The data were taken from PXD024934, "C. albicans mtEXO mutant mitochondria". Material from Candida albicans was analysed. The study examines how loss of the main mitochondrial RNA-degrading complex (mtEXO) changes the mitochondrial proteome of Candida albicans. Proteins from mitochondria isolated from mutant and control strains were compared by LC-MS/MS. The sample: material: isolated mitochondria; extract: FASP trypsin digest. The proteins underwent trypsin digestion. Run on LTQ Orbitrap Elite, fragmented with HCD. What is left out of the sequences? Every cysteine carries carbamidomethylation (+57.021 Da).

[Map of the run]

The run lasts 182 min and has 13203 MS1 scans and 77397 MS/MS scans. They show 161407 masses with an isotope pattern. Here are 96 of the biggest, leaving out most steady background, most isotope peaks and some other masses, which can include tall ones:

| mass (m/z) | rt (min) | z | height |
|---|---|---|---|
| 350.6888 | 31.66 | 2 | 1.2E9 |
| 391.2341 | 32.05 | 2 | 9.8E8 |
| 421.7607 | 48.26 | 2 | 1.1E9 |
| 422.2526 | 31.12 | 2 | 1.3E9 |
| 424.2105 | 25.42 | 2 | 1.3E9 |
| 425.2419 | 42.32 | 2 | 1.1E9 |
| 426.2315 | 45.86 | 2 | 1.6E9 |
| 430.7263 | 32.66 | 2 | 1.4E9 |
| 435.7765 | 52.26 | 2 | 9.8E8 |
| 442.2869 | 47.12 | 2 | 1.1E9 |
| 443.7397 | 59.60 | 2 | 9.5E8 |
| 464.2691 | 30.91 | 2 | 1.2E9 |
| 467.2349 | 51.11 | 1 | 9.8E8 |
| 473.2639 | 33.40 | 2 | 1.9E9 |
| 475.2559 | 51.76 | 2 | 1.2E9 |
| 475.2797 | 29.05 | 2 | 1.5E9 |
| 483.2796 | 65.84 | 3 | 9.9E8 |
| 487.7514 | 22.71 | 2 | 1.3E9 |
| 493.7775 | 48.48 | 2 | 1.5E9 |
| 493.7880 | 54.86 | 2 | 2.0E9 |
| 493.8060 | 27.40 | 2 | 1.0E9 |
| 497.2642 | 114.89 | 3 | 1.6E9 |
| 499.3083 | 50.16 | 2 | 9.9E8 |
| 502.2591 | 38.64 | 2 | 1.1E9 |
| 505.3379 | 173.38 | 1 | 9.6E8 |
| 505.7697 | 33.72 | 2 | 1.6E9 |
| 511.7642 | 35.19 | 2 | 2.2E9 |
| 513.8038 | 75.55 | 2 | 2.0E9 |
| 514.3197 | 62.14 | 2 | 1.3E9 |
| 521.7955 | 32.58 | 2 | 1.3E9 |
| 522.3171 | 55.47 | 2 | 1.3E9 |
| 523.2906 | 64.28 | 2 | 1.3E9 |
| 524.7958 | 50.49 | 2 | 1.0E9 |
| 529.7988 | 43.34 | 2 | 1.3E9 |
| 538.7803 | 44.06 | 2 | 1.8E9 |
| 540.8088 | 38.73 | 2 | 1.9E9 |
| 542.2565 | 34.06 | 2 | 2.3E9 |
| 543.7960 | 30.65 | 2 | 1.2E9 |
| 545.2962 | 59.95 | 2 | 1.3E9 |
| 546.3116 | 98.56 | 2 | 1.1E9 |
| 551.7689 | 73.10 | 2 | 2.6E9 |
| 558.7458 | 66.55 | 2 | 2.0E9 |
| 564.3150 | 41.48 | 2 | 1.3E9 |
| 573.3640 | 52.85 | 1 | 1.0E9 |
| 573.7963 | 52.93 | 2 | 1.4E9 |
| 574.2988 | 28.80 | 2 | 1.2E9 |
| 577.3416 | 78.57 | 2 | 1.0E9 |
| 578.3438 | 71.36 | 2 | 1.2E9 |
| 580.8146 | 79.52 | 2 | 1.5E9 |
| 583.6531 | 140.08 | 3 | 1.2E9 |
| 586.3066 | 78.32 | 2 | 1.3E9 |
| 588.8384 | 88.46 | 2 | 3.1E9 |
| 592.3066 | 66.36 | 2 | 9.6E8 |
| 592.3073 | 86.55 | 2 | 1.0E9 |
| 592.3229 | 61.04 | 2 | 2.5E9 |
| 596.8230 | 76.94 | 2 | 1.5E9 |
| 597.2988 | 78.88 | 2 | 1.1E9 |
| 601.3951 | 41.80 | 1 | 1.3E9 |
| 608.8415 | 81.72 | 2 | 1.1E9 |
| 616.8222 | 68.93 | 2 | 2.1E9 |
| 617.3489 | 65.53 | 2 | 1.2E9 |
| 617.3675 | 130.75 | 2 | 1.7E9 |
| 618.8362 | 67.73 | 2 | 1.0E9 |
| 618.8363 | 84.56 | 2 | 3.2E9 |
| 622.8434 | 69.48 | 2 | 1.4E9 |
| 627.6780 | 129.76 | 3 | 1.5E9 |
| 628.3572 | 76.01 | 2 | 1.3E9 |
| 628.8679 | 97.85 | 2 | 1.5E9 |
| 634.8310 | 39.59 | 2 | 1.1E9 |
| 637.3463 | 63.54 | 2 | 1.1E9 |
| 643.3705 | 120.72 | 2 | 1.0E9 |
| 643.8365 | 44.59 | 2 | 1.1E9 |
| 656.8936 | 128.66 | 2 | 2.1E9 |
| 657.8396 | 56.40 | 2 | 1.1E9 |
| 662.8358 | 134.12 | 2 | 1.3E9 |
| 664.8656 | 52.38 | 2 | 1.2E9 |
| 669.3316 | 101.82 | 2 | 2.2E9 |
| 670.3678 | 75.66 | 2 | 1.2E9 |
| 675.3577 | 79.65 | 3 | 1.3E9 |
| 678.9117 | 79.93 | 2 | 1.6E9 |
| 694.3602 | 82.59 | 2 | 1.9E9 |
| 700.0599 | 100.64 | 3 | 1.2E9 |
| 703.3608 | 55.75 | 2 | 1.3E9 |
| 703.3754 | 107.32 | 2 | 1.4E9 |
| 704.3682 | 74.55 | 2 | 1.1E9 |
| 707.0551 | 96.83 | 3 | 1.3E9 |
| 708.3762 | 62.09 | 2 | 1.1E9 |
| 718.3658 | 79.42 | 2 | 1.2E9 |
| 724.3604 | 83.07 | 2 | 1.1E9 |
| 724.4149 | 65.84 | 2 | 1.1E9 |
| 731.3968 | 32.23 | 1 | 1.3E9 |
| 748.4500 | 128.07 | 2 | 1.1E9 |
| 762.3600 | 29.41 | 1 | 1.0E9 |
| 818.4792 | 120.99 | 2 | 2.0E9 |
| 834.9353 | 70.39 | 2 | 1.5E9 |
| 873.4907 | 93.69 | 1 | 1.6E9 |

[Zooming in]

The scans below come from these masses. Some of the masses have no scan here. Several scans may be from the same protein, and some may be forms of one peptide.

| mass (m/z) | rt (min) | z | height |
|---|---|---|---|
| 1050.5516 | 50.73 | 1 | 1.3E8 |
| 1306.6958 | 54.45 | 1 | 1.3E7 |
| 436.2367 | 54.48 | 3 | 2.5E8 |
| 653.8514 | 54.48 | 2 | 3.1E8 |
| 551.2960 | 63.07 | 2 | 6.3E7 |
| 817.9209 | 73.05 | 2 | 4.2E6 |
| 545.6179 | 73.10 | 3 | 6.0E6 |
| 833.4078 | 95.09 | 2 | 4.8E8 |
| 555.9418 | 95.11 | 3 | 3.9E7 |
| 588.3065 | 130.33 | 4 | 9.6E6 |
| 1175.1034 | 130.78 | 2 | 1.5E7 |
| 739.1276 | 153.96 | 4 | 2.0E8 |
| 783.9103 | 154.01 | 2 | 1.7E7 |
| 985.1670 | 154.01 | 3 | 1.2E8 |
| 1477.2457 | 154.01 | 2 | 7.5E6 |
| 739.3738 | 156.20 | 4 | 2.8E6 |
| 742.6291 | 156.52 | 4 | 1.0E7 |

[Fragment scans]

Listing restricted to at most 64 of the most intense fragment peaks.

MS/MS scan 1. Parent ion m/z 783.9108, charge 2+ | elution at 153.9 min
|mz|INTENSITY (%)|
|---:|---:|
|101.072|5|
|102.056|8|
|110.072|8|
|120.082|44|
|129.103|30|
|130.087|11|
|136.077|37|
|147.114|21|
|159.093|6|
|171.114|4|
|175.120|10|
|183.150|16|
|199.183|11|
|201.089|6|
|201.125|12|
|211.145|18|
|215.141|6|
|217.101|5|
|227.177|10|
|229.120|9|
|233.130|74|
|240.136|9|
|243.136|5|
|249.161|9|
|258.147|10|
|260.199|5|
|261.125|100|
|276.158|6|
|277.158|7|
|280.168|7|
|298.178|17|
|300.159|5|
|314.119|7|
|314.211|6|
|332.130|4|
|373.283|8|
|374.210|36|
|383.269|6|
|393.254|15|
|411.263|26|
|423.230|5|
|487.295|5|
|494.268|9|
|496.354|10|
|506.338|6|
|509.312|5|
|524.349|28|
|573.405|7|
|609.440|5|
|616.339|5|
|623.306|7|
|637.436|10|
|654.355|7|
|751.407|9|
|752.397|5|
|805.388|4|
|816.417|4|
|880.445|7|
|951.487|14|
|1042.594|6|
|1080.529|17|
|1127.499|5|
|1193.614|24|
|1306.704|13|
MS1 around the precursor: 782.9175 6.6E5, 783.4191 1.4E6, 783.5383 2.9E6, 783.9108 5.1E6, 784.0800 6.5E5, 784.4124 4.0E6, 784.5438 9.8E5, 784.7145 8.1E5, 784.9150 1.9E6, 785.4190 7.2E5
Best match: PYILEAEKEAFEK - secure, 99%
Source protein: Cytochrome b-c1 complex subunit 7, mitochondrial (QCR7, Q5ABS1)
Peak identities:
- 102.056: E immonium
- 120.082: F immonium
- 129.103: y1-H2O
- 130.087: y1-NH3
- 136.077: Y immonium
- 147.114: y1
- 199.183: internal IL-CO
- 201.089: internal EA
- 215.141: internal LE-CO
- 227.177: internal IL
- 233.130: a2
- 243.136: internal LE
- 249.161: internal YI-CO
- 258.147: y2-H2O
- 261.125: b2
- 276.158: y2
- 277.158: internal YI
- 374.210: b3
- 423.230: y3
- 487.295: b4
- 494.268: y4
- 616.339: b5
- 623.306: y5
- 751.407: y6
- 816.417: b7
- 880.445: y7
- 951.487: y8
- 1080.529: y9
- 1193.614: y10
- 1306.704: y11

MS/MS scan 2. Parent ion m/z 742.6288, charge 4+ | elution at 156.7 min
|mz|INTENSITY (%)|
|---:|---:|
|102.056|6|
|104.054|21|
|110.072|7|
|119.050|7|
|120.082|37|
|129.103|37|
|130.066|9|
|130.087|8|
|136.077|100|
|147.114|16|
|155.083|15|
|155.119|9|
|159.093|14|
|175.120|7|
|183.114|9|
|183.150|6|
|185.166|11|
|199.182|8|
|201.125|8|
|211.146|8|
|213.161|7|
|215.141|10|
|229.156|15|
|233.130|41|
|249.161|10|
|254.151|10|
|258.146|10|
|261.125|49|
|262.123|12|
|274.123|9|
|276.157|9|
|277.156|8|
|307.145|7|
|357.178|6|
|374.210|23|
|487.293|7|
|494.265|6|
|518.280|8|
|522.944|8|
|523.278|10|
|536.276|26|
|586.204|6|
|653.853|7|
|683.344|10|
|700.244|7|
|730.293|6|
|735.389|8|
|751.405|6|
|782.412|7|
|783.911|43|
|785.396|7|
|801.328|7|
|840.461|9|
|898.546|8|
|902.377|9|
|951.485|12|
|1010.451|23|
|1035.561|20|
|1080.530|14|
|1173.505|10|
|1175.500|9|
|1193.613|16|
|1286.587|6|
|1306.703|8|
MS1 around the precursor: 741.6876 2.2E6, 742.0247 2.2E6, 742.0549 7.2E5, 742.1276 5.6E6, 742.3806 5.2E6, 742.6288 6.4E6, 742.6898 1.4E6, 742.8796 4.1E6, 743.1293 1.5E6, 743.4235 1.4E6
Best match: AVKPEED(me)DNYLIPYILEAEKEAFEK - outside chance, 20%; else AVKPEEDD(me)NYLIPYILEAEKEAFEK - outside chance, 20%; else AVK(me)PEEDDNYLIPYILEAEKEAFEK - outside chance, 15%; else AVKPEE(me)DDNYLIPYILEAEKEAFEK - outside chance, 15%
Source protein: Cytochrome b-c1 complex subunit 7, mitochondrial (QCR7, Q5ABS1), if the peptide is right
Peak identities, taking the likeliest candidate:
- 102.056: E immonium
- 120.082: F immonium
- 129.103: y1-H2O
- 130.087: y1-NH3
- 136.077: Y immonium
- 147.114: y1
- 183.150: internal IP-CO
- 211.146: internal IP
- 233.130: internal PY-CO
- 249.161: internal YL-CO
- 254.151: b5-H2O(2+)
- 258.146: y2-H2O
- 261.125: internal PY
- 276.157: y2
- 277.156: internal YL
- 374.210: internal IPY
- 487.293: internal YLIP
- 494.265: y4
- 522.944: y13(3+)
- 523.278: y13(3+) isotope
- 653.853: y11(2+)
- 735.389: y12(2+)
- 751.405: y6
- 782.412: b20(3+)
- 783.911: y13(2+)
- 840.461: y14(2+)
- 951.485: y8
- 1035.561: y17(2+)
- 1080.530: y9
- 1193.613: y10
- 1306.703: y11

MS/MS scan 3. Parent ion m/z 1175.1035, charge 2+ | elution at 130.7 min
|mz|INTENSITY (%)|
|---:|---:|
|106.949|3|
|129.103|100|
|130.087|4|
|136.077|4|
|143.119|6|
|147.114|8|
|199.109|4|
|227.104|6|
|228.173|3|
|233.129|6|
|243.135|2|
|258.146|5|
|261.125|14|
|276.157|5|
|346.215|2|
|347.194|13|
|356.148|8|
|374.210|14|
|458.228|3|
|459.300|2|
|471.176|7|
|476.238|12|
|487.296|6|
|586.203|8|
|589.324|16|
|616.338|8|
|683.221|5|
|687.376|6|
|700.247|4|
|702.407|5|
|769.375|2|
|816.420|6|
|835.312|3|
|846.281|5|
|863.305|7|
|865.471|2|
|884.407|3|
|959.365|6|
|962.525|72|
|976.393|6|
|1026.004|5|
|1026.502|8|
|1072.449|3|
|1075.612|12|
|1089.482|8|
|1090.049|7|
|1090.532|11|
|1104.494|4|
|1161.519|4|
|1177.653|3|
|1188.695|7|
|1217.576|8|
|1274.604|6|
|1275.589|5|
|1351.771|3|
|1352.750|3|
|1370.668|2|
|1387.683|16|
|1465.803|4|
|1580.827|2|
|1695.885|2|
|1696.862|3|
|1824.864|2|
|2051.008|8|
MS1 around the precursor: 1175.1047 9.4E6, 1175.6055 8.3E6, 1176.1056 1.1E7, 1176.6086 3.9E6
Best match: AVKPEEDDNYLIPYILEAEK - secure, 99%
Source protein: Cytochrome b-c1 complex subunit 7, mitochondrial (QCR7, Q5ABS1)
Peak identities:
- 129.103: y1-H2O
- 130.087: y1-NH3
- 136.077: Y immonium
- 143.119: a2
- 147.114: y1
- 199.109: internal PE-CO
- 227.104: internal PE
- 228.173: internal VK
- 233.129: internal PY-CO
- 243.135: internal LE
- 258.146: y2-H2O
- 261.125: internal PY
- 276.157: y2
- 347.194: y3
- 356.148: internal PEE
- 374.210: internal IPY
- 458.228: y4-H2O
- 471.176: internal PEED
- 476.238: y4
- 487.296: internal YLIP
- 586.203: internal PEEDD
- 589.324: y5
- 616.338: internal PYILE
- 687.376: internal PYILEA
- 700.247: internal PEEDDN
- 702.407: y6
- 769.375: b7
- 865.471: y7
- 884.407: b8
- 962.525: y8
- 1026.004: y17(2+)
- 1026.502: y17(2+) isotope
- 1075.612: y9
- 1090.049: y18(2+)
- 1161.519: b10
- 1188.695: y10
- 1274.604: b11
- 1351.771: y11
- 1370.668: b12-NH3
- 1387.683: b12
- 1465.803: y12
- 1580.827: y13
- 2051.008: y17

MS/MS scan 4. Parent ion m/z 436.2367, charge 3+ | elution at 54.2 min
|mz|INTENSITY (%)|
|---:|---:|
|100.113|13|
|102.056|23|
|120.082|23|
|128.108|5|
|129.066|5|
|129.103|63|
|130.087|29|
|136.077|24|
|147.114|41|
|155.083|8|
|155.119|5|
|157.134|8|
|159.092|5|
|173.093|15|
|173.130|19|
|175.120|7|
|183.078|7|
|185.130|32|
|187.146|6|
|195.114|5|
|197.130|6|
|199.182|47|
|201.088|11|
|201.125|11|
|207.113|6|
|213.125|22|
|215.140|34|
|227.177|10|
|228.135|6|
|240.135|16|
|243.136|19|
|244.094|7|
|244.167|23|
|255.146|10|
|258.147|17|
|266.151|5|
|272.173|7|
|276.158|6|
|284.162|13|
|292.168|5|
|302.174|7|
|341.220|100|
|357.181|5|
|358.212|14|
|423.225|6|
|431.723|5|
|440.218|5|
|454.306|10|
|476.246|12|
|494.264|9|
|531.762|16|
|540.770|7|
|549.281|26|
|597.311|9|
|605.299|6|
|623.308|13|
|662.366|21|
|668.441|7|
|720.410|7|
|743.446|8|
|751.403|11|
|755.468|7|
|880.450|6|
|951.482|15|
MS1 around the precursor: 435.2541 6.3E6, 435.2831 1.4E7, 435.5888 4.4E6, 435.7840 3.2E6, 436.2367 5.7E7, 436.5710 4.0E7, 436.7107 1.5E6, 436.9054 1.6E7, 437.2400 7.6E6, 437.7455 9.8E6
Against scan 1, this peptide measures about 260.12 Da lighter. Recurring here: scan 1's y1, y2, y3, y4, y5, y6, y7 and y8. Shifted by that mass: scan 1's b4 to 227.177 (b2 here).
Best match: ILEAEKEAFEK - secure, 99%
Source protein: Cytochrome b-c1 complex subunit 7, mitochondrial (QCR7, Q5ABS1)
Peak identities:
- 102.056: E immonium
- 120.082: F immonium
- 129.103: y1-H2O
- 130.087: y1-NH3
- 147.114: y1
- 199.182: a2
- 227.177: b2
- 258.147: y2-H2O
- 276.158: y2
- 423.225: y3
- 431.723: y7-H2O(2+)
- 476.246: y8(2+)
- 494.264: y4
- 531.762: y9-H2O(2+)
- 540.770: y9(2+)
- 597.311: y10(2+)
- 605.299: y5-H2O
- 623.308: y5
- 751.403: y6
- 880.450: y7
- 951.482: y8

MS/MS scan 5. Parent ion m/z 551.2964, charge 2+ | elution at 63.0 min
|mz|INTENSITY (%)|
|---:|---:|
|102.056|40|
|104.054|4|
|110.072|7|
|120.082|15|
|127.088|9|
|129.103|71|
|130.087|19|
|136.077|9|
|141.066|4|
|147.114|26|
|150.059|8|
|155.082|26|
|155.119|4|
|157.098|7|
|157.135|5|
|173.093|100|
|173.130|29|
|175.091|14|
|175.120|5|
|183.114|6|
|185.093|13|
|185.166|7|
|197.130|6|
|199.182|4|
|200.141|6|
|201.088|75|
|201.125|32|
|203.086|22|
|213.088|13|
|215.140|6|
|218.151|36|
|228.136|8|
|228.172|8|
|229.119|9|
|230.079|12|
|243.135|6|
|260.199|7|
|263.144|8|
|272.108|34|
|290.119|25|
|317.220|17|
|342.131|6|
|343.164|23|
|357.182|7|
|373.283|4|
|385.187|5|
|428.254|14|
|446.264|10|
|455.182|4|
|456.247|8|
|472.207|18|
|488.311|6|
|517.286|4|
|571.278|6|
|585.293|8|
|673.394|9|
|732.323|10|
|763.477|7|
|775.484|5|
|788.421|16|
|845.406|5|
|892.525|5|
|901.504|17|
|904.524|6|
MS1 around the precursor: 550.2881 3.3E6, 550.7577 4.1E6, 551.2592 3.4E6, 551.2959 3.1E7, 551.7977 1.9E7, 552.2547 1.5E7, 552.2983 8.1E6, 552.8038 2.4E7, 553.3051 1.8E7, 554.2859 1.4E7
Best match: AELDNIEVKA - secure, 99%
Source protein: Cytochrome b-c1 complex subunit 7, mitochondrial (QCR7, Q5ABS1)
Peak identities:
- 102.056: E immonium
- 173.093: a2
- 200.141: y2-H2O
- 201.088: b2
- 201.125: y2-NH3
- 218.151: y2
- 317.220: y3
- 343.164: internal LDN
- 357.182: internal NIE
- 428.254: y4-H2O
- 446.264: y4
- 456.247: internal LDNI
- 472.207: internal ELDN
- 673.394: y6
- 788.421: y7
- 901.504: y8

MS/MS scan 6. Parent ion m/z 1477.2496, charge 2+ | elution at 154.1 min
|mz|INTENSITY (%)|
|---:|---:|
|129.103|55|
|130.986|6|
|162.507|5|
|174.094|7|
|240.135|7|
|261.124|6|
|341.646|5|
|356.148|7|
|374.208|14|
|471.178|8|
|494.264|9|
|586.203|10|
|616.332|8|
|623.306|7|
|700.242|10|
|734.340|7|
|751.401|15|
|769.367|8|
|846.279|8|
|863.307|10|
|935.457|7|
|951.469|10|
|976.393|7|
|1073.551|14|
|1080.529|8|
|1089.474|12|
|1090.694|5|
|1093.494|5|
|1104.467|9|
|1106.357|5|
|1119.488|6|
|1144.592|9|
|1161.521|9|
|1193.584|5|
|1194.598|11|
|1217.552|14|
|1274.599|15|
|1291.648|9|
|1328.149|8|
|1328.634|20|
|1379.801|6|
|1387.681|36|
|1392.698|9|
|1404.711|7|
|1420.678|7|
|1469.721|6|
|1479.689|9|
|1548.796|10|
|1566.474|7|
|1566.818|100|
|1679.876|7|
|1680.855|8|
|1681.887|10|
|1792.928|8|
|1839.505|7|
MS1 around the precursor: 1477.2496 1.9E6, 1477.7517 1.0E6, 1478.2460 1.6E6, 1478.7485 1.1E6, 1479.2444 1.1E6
Relative to scan 3, this peptide measures about 604.29 Da heavier. Shared peaks include that scan's b7, b10, b11 and b12. Shifted by that mass: that scan's y1 to 751.401 (y6 here), y3 to 951.469 (y8 here), y4 to 1080.529 (y9 here), y8 to 1566.818 (y13 here), y9 to 1679.876 (y14 here).
Best match: AVKPEEDDNYLIPYILEAEKEAFEK - probable, 90%
Source protein: Cytochrome b-c1 complex subunit 7, mitochondrial (QCR7, Q5ABS1)
Peak identities:
- 129.103: y1-H2O
- 356.148: internal PEE
- 374.208: internal IPY
- 471.178: internal PEED
- 494.264: y4
- 586.203: internal PEEDD
- 623.306: y5
- 700.242: internal PEEDDN
- 751.401: y6
- 769.367: b7
- 951.469: y8
- 1080.529: y9
- 1161.521: b10
- 1274.599: b11
- 1328.149: y22(2+)
- 1387.681: b12
- 1548.796: y13-H2O
- 1566.818: y13
- 1679.876: y14

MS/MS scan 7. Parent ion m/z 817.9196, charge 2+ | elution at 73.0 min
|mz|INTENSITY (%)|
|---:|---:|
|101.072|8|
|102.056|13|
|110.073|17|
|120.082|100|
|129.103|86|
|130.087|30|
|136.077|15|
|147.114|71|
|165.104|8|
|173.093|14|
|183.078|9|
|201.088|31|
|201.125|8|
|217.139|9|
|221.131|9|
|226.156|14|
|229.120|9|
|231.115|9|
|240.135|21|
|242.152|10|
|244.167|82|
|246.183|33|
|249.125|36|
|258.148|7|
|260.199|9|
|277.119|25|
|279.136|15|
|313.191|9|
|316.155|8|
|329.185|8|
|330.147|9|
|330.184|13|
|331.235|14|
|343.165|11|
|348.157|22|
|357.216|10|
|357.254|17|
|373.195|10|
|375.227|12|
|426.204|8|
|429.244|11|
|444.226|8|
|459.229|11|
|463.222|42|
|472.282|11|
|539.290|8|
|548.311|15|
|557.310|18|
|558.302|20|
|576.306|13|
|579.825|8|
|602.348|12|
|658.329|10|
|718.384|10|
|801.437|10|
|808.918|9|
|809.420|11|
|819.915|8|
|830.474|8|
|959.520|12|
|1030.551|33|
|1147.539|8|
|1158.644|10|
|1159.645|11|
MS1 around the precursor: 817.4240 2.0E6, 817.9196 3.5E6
Best match: EAFEKAELDNIEVK - secure, 99%
Source protein: Cytochrome b-c1 complex subunit 7, mitochondrial (QCR7, Q5ABS1)
Peak identities:
- 102.056: a1
- 120.082: F immonium
- 129.103: y1-H2O
- 130.087: y1-NH3
- 147.114: y1
- 173.093: a2
- 183.078: b2-H2O
- 201.088: b2
- 201.125: internal LD-CO
- 229.120: internal LD
- 240.135: internal EK-H2O
- 246.183: y2
- 249.125: internal FE-CO
- 258.148: internal EK
- 277.119: internal FE
- 329.185: internal EKA
- 330.147: b3-H2O
- 343.165: internal LDN
- 348.157: b3
- 357.216: y3-H2O
- 375.227: y3
- 579.825: y10(2+)
- 602.348: y5
- 658.329: b6-H2O
- 808.918: prec-H2O(2+)
- 809.420: prec-NH3(2+)
- 830.474: y7
- 959.520: y8
- 1030.551: y9
- 1147.539: b10
- 1158.644: y10
- 1159.645: y10 isotope

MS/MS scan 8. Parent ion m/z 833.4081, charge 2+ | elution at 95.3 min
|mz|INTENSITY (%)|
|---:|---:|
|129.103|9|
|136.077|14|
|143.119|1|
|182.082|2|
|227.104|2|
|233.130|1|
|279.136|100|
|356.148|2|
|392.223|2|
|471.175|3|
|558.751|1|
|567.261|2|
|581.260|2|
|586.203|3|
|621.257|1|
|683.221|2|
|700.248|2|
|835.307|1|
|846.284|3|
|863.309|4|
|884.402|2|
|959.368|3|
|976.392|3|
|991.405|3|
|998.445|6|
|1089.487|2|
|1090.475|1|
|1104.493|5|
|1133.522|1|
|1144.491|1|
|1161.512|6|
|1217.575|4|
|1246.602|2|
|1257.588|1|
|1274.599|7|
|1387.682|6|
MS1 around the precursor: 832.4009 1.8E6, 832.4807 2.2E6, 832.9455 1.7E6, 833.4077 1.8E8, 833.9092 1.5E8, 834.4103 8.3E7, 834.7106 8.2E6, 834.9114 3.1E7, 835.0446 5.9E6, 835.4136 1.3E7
Relative to scan 3, this peptide measures about 683.39 Da lighter. Shared peaks include scan 3's b8, b10, b11 and b12. Moved by the same mass: scan 3's y7 to 182.082 (y1 here), y8 to 279.136 (y2 here), y9 to 392.223 (y3 here).
Best match: AVKPEEDDNYLIPY - probable, 90%
Source protein: Cytochrome b-c1 complex subunit 7, mitochondrial (QCR7, Q5ABS1)
Peak identities:
- 136.077: Y immonium
- 143.119: a2
- 182.082: y1
- 227.104: internal PE
- 279.136: y2
- 356.148: internal PEE
- 392.223: y3
- 471.175: internal PEED
- 581.260: b10(2+)
- 586.203: internal PEEDD
- 700.248: internal PEEDDN
- 884.402: b8
- 998.445: b9
- 1133.522: a10
- 1144.491: b10-NH3
- 1161.512: b10
- 1246.602: a11
- 1274.599: b11
- 1387.682: b12

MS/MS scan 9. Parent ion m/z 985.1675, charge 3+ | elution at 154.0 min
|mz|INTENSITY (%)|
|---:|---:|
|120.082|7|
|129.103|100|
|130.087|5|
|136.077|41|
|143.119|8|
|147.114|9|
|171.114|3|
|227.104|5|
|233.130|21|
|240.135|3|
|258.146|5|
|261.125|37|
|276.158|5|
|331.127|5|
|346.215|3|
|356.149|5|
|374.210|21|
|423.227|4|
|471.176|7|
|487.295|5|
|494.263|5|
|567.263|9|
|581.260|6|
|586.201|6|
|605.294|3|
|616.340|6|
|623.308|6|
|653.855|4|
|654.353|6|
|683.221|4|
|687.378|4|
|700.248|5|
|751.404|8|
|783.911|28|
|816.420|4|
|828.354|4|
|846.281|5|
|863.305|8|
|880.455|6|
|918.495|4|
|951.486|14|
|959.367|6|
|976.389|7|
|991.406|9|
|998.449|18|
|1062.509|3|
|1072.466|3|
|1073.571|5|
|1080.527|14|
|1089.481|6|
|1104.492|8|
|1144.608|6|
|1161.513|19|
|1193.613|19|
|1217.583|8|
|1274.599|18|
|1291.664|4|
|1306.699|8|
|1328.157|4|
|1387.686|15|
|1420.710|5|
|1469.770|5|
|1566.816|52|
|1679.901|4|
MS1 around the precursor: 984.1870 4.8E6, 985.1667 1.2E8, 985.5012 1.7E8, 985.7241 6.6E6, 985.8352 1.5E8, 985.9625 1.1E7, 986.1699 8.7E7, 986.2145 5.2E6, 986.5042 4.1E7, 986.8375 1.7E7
Same neutral mass as scan 6, in a different charge state and at about the same time. Shared peaks include scan 6's y4, y5, y6, y8, y9, y13, y14 and y22(2+).
Best match: AVKPEEDDNYLIPYILEAEKEAFEK - secure, 99%
Source protein: Cytochrome b-c1 complex subunit 7, mitochondrial (QCR7, Q5ABS1)
Peak identities:
- 120.082: F immonium
- 129.103: y1-H2O
- 130.087: y1-NH3
- 136.077: Y immonium
- 143.119: a2
- 147.114: y1
- 171.114: b2
- 227.104: internal PE
- 233.130: internal PY-CO
- 258.146: y2-H2O
- 261.125: internal PY
- 276.158: y2
- 356.149: internal PEE
- 374.210: internal IPY
- 423.227: y3
- 471.176: internal PEED
- 487.295: internal YLIP
- 494.263: y4
- 581.260: b10(2+)
- 586.201: internal PEEDD
- 605.294: y5-H2O
- 616.340: internal PYILE
- 623.308: y5
- 653.855: y11(2+)
- 654.353: b6
- 687.378: internal PYILEA
- 700.248: internal PEEDDN
- 751.404: y6
- 783.911: y13(2+)
- 880.455: y7
- 951.486: y8
- 998.449: b9
- 1062.509: y9-H2O
- 1080.527: y9
- 1161.513: b10
- 1193.613: y10
- 1274.599: b11
- 1306.699: y11
- 1328.157: y22(2+)
- 1387.686: b12
- 1469.770: y12
- 1566.816: y13
- 1679.901: y14

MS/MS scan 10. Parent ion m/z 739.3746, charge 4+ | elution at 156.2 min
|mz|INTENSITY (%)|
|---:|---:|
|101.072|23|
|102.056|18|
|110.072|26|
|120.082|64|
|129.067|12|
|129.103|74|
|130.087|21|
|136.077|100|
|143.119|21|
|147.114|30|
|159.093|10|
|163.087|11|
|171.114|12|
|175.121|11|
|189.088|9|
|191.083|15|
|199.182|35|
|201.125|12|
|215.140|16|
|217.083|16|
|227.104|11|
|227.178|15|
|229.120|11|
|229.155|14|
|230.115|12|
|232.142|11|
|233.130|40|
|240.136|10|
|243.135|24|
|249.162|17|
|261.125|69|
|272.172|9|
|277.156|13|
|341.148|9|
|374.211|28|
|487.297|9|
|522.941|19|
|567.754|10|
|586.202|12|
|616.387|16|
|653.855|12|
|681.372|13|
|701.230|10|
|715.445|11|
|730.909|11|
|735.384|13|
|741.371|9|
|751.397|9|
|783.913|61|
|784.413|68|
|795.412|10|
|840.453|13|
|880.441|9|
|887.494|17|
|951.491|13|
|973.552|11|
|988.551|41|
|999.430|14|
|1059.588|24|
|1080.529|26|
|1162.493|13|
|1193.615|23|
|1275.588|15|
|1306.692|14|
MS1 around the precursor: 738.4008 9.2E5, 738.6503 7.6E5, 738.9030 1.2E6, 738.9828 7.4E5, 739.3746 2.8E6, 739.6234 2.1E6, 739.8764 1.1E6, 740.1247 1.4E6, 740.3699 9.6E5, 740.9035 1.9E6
Relative to scan 6, this peptide measures about 0.98 Da heavier. The peaks in common include that scan's y6, y8 and y9. Moved by the same mass: that scan's b10 to 1162.493, b11 to 1275.588.
Best match: AVKPEEDDN(deam)YLIPYILEAEKEAFEK - probable, 90%
Source protein: Cytochrome b-c1 complex subunit 7, mitochondrial (QCR7, Q5ABS1)
Peak identities:
- 102.056: E immonium
- 120.082: F immonium
- 129.103: y1-H2O
- 130.087: y1-NH3
- 136.077: Y immonium
- 143.119: a2
- 147.114: y1
- 171.114: b2
- 374.211: internal IPY
- 487.297: internal YLIP
- 522.941: y13(3+)
- 586.202: internal PEEDD
- 653.855: y11(2+)
- 701.230: internal PEEDDN(deam)
- 735.384: y12(2+)
- 751.397: y6
- 783.913: y13(2+)
- 784.413: y13(2+) isotope
- 840.453: y14(2+)
- 880.441: y7
- 951.491: y8
- 999.430: b9
- 1080.529: y9
- 1162.493: b10
- 1193.615: y10
- 1275.588: b11
- 1306.692: y11

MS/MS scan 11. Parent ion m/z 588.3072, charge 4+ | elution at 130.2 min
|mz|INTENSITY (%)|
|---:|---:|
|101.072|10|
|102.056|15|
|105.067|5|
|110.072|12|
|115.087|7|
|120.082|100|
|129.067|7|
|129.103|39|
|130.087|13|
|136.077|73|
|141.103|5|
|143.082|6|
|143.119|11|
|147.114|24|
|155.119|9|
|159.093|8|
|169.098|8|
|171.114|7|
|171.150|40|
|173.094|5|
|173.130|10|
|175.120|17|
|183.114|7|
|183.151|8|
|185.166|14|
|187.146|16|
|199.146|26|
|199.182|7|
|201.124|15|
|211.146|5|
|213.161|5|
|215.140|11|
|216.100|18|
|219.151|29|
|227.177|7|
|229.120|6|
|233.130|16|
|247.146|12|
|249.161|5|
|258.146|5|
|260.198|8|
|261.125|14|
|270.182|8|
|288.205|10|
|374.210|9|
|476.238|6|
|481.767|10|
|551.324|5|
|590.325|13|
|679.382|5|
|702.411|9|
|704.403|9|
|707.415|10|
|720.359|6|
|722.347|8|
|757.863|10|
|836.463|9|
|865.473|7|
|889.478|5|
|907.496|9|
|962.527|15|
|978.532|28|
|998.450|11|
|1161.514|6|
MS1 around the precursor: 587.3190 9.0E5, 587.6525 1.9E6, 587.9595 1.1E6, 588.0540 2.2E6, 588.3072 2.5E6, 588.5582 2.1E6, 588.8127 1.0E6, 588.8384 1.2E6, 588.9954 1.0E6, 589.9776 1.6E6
Best match: AVKPEEDDNYLIPYILEAEK as its M+1 isotope - probable, 90%
Source protein: Cytochrome b-c1 complex subunit 7, mitochondrial (QCR7, Q5ABS1)
Peak identities:
- 102.056: E immonium
- 129.103: y1-H2O
- 130.087: y1-NH3
- 136.077: Y immonium
- 141.103: b3-H2O(2+)
- 143.119: a2
- 147.114: y1
- 171.114: b2
- 258.146: y2-H2O
- 374.210: internal IPY
- 476.238: y4
- 481.767: y8(2+)
- 702.411: y6
- 865.473: y7
- 962.527: y8
- 998.450: b9
- 1161.514: b10

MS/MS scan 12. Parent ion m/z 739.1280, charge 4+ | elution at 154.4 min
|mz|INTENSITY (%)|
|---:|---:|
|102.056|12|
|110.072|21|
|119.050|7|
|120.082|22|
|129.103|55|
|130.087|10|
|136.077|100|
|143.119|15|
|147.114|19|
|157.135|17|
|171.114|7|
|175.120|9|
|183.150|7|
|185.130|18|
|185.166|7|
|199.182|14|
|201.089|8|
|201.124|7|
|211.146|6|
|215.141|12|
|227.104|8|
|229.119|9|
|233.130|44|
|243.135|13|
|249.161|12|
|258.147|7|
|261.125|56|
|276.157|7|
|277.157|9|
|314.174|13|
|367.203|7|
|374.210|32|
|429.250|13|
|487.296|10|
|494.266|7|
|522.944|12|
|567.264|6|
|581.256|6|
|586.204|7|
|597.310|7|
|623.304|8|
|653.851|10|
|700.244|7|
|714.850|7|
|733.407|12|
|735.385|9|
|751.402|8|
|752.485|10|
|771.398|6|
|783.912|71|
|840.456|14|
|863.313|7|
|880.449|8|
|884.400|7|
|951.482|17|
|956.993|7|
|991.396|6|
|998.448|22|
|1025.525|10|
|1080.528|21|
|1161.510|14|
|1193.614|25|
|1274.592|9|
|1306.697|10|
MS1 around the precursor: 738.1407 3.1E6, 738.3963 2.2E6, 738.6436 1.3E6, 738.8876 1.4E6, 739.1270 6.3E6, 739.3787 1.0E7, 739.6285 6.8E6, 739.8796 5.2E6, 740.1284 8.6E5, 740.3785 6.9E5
The same neutral mass as scan 6, in a different charge state and at about the same time. Recurring here: scan 6's b10, b11, y4, y5, y6, y8 and y9.
Best match: AVKPEEDDNYLIPYILEAEKEAFEK - secure, 99%
Source protein: Cytochrome b-c1 complex subunit 7, mitochondrial (QCR7, Q5ABS1)
Peak identities:
- 102.056: E immonium
- 120.082: F immonium
- 129.103: y1-H2O
- 130.087: y1-NH3
- 136.077: Y immonium
- 143.119: a2
- 147.114: y1
- 171.114: b2
- 183.150: internal IP-CO
- 201.089: internal EA
- 211.146: internal IP
- 215.141: internal LE-CO
- 227.104: internal PE
- 233.130: internal PY-CO
- 243.135: internal LE
- 249.161: internal YL-CO
- 258.147: y2-H2O
- 261.125: internal PY
- 276.157: y2
- 277.157: internal YL
- 314.174: internal LEA
- 367.203: y6-H2O(2+)
- 374.210: internal IPY
- 487.296: internal YLIP
- 494.266: y4
- 522.944: y13(3+)
- 581.256: b10(2+)
- 586.204: internal PEEDD
- 597.310: y10(2+)
- 623.304: y5
- 653.851: y11(2+)
- 700.244: internal PEEDDN
- 735.385: y12(2+)
- 751.402: y6
- 783.912: y13(2+)
- 840.456: y14(2+)
- 880.449: y7
- 884.400: b8
- 951.482: y8
- 998.448: b9
- 1080.528: y9
- 1161.510: b10
- 1193.614: y10
- 1274.592: b11
- 1306.697: y11

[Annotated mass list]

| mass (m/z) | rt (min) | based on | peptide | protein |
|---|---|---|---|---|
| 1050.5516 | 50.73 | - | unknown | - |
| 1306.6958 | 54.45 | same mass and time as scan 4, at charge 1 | ILEAEKEAFEK | QCR7 |
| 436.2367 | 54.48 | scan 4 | ILEAEKEAFEK | QCR7 |
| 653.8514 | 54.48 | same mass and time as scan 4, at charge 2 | ILEAEKEAFEK | QCR7 |
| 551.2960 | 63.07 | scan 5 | AELDNIEVKA | QCR7 |
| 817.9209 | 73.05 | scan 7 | EAFEKAELDNIEVK | QCR7 |
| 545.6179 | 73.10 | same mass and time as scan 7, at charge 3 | EAFEKAELDNIEVK | QCR7 |
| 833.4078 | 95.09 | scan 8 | AVKPEEDDNYLIPY | QCR7 |
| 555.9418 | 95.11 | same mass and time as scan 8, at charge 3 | AVKPEEDDNYLIPY | QCR7 |
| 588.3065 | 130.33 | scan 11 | AVKPEEDDNYLIPYILEAEK as its M+1 isotope | QCR7 |
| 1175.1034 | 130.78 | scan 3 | AVKPEEDDNYLIPYILEAEK | QCR7 |
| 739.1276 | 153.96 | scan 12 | AVKPEEDDNYLIPYILEAEKEAFEK | QCR7 |
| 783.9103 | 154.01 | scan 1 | PYILEAEKEAFEK | QCR7 |
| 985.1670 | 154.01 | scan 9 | AVKPEEDDNYLIPYILEAEKEAFEK | QCR7 |
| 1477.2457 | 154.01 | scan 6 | AVKPEEDDNYLIPYILEAEKEAFEK | QCR7 |
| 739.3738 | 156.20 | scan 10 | AVKPEEDDN(deam)YLIPYILEAEKEAFEK | QCR7 |
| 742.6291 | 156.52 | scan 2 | AVKPEED(me)DNYLIPYILEAEKEAFEK (only a guess) | QCR7, if the peptide is right |

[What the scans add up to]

- Scans 1, 3, 4, 5, 6, 7, 8, 9, 10, 11 and 12: 7 peptides of Cytochrome b-c1 complex subunit 7, mitochondrial (QCR7, Q5ABS1). These scans cover residues 93-127 of its 127 residues. Scan 2 may belong here too.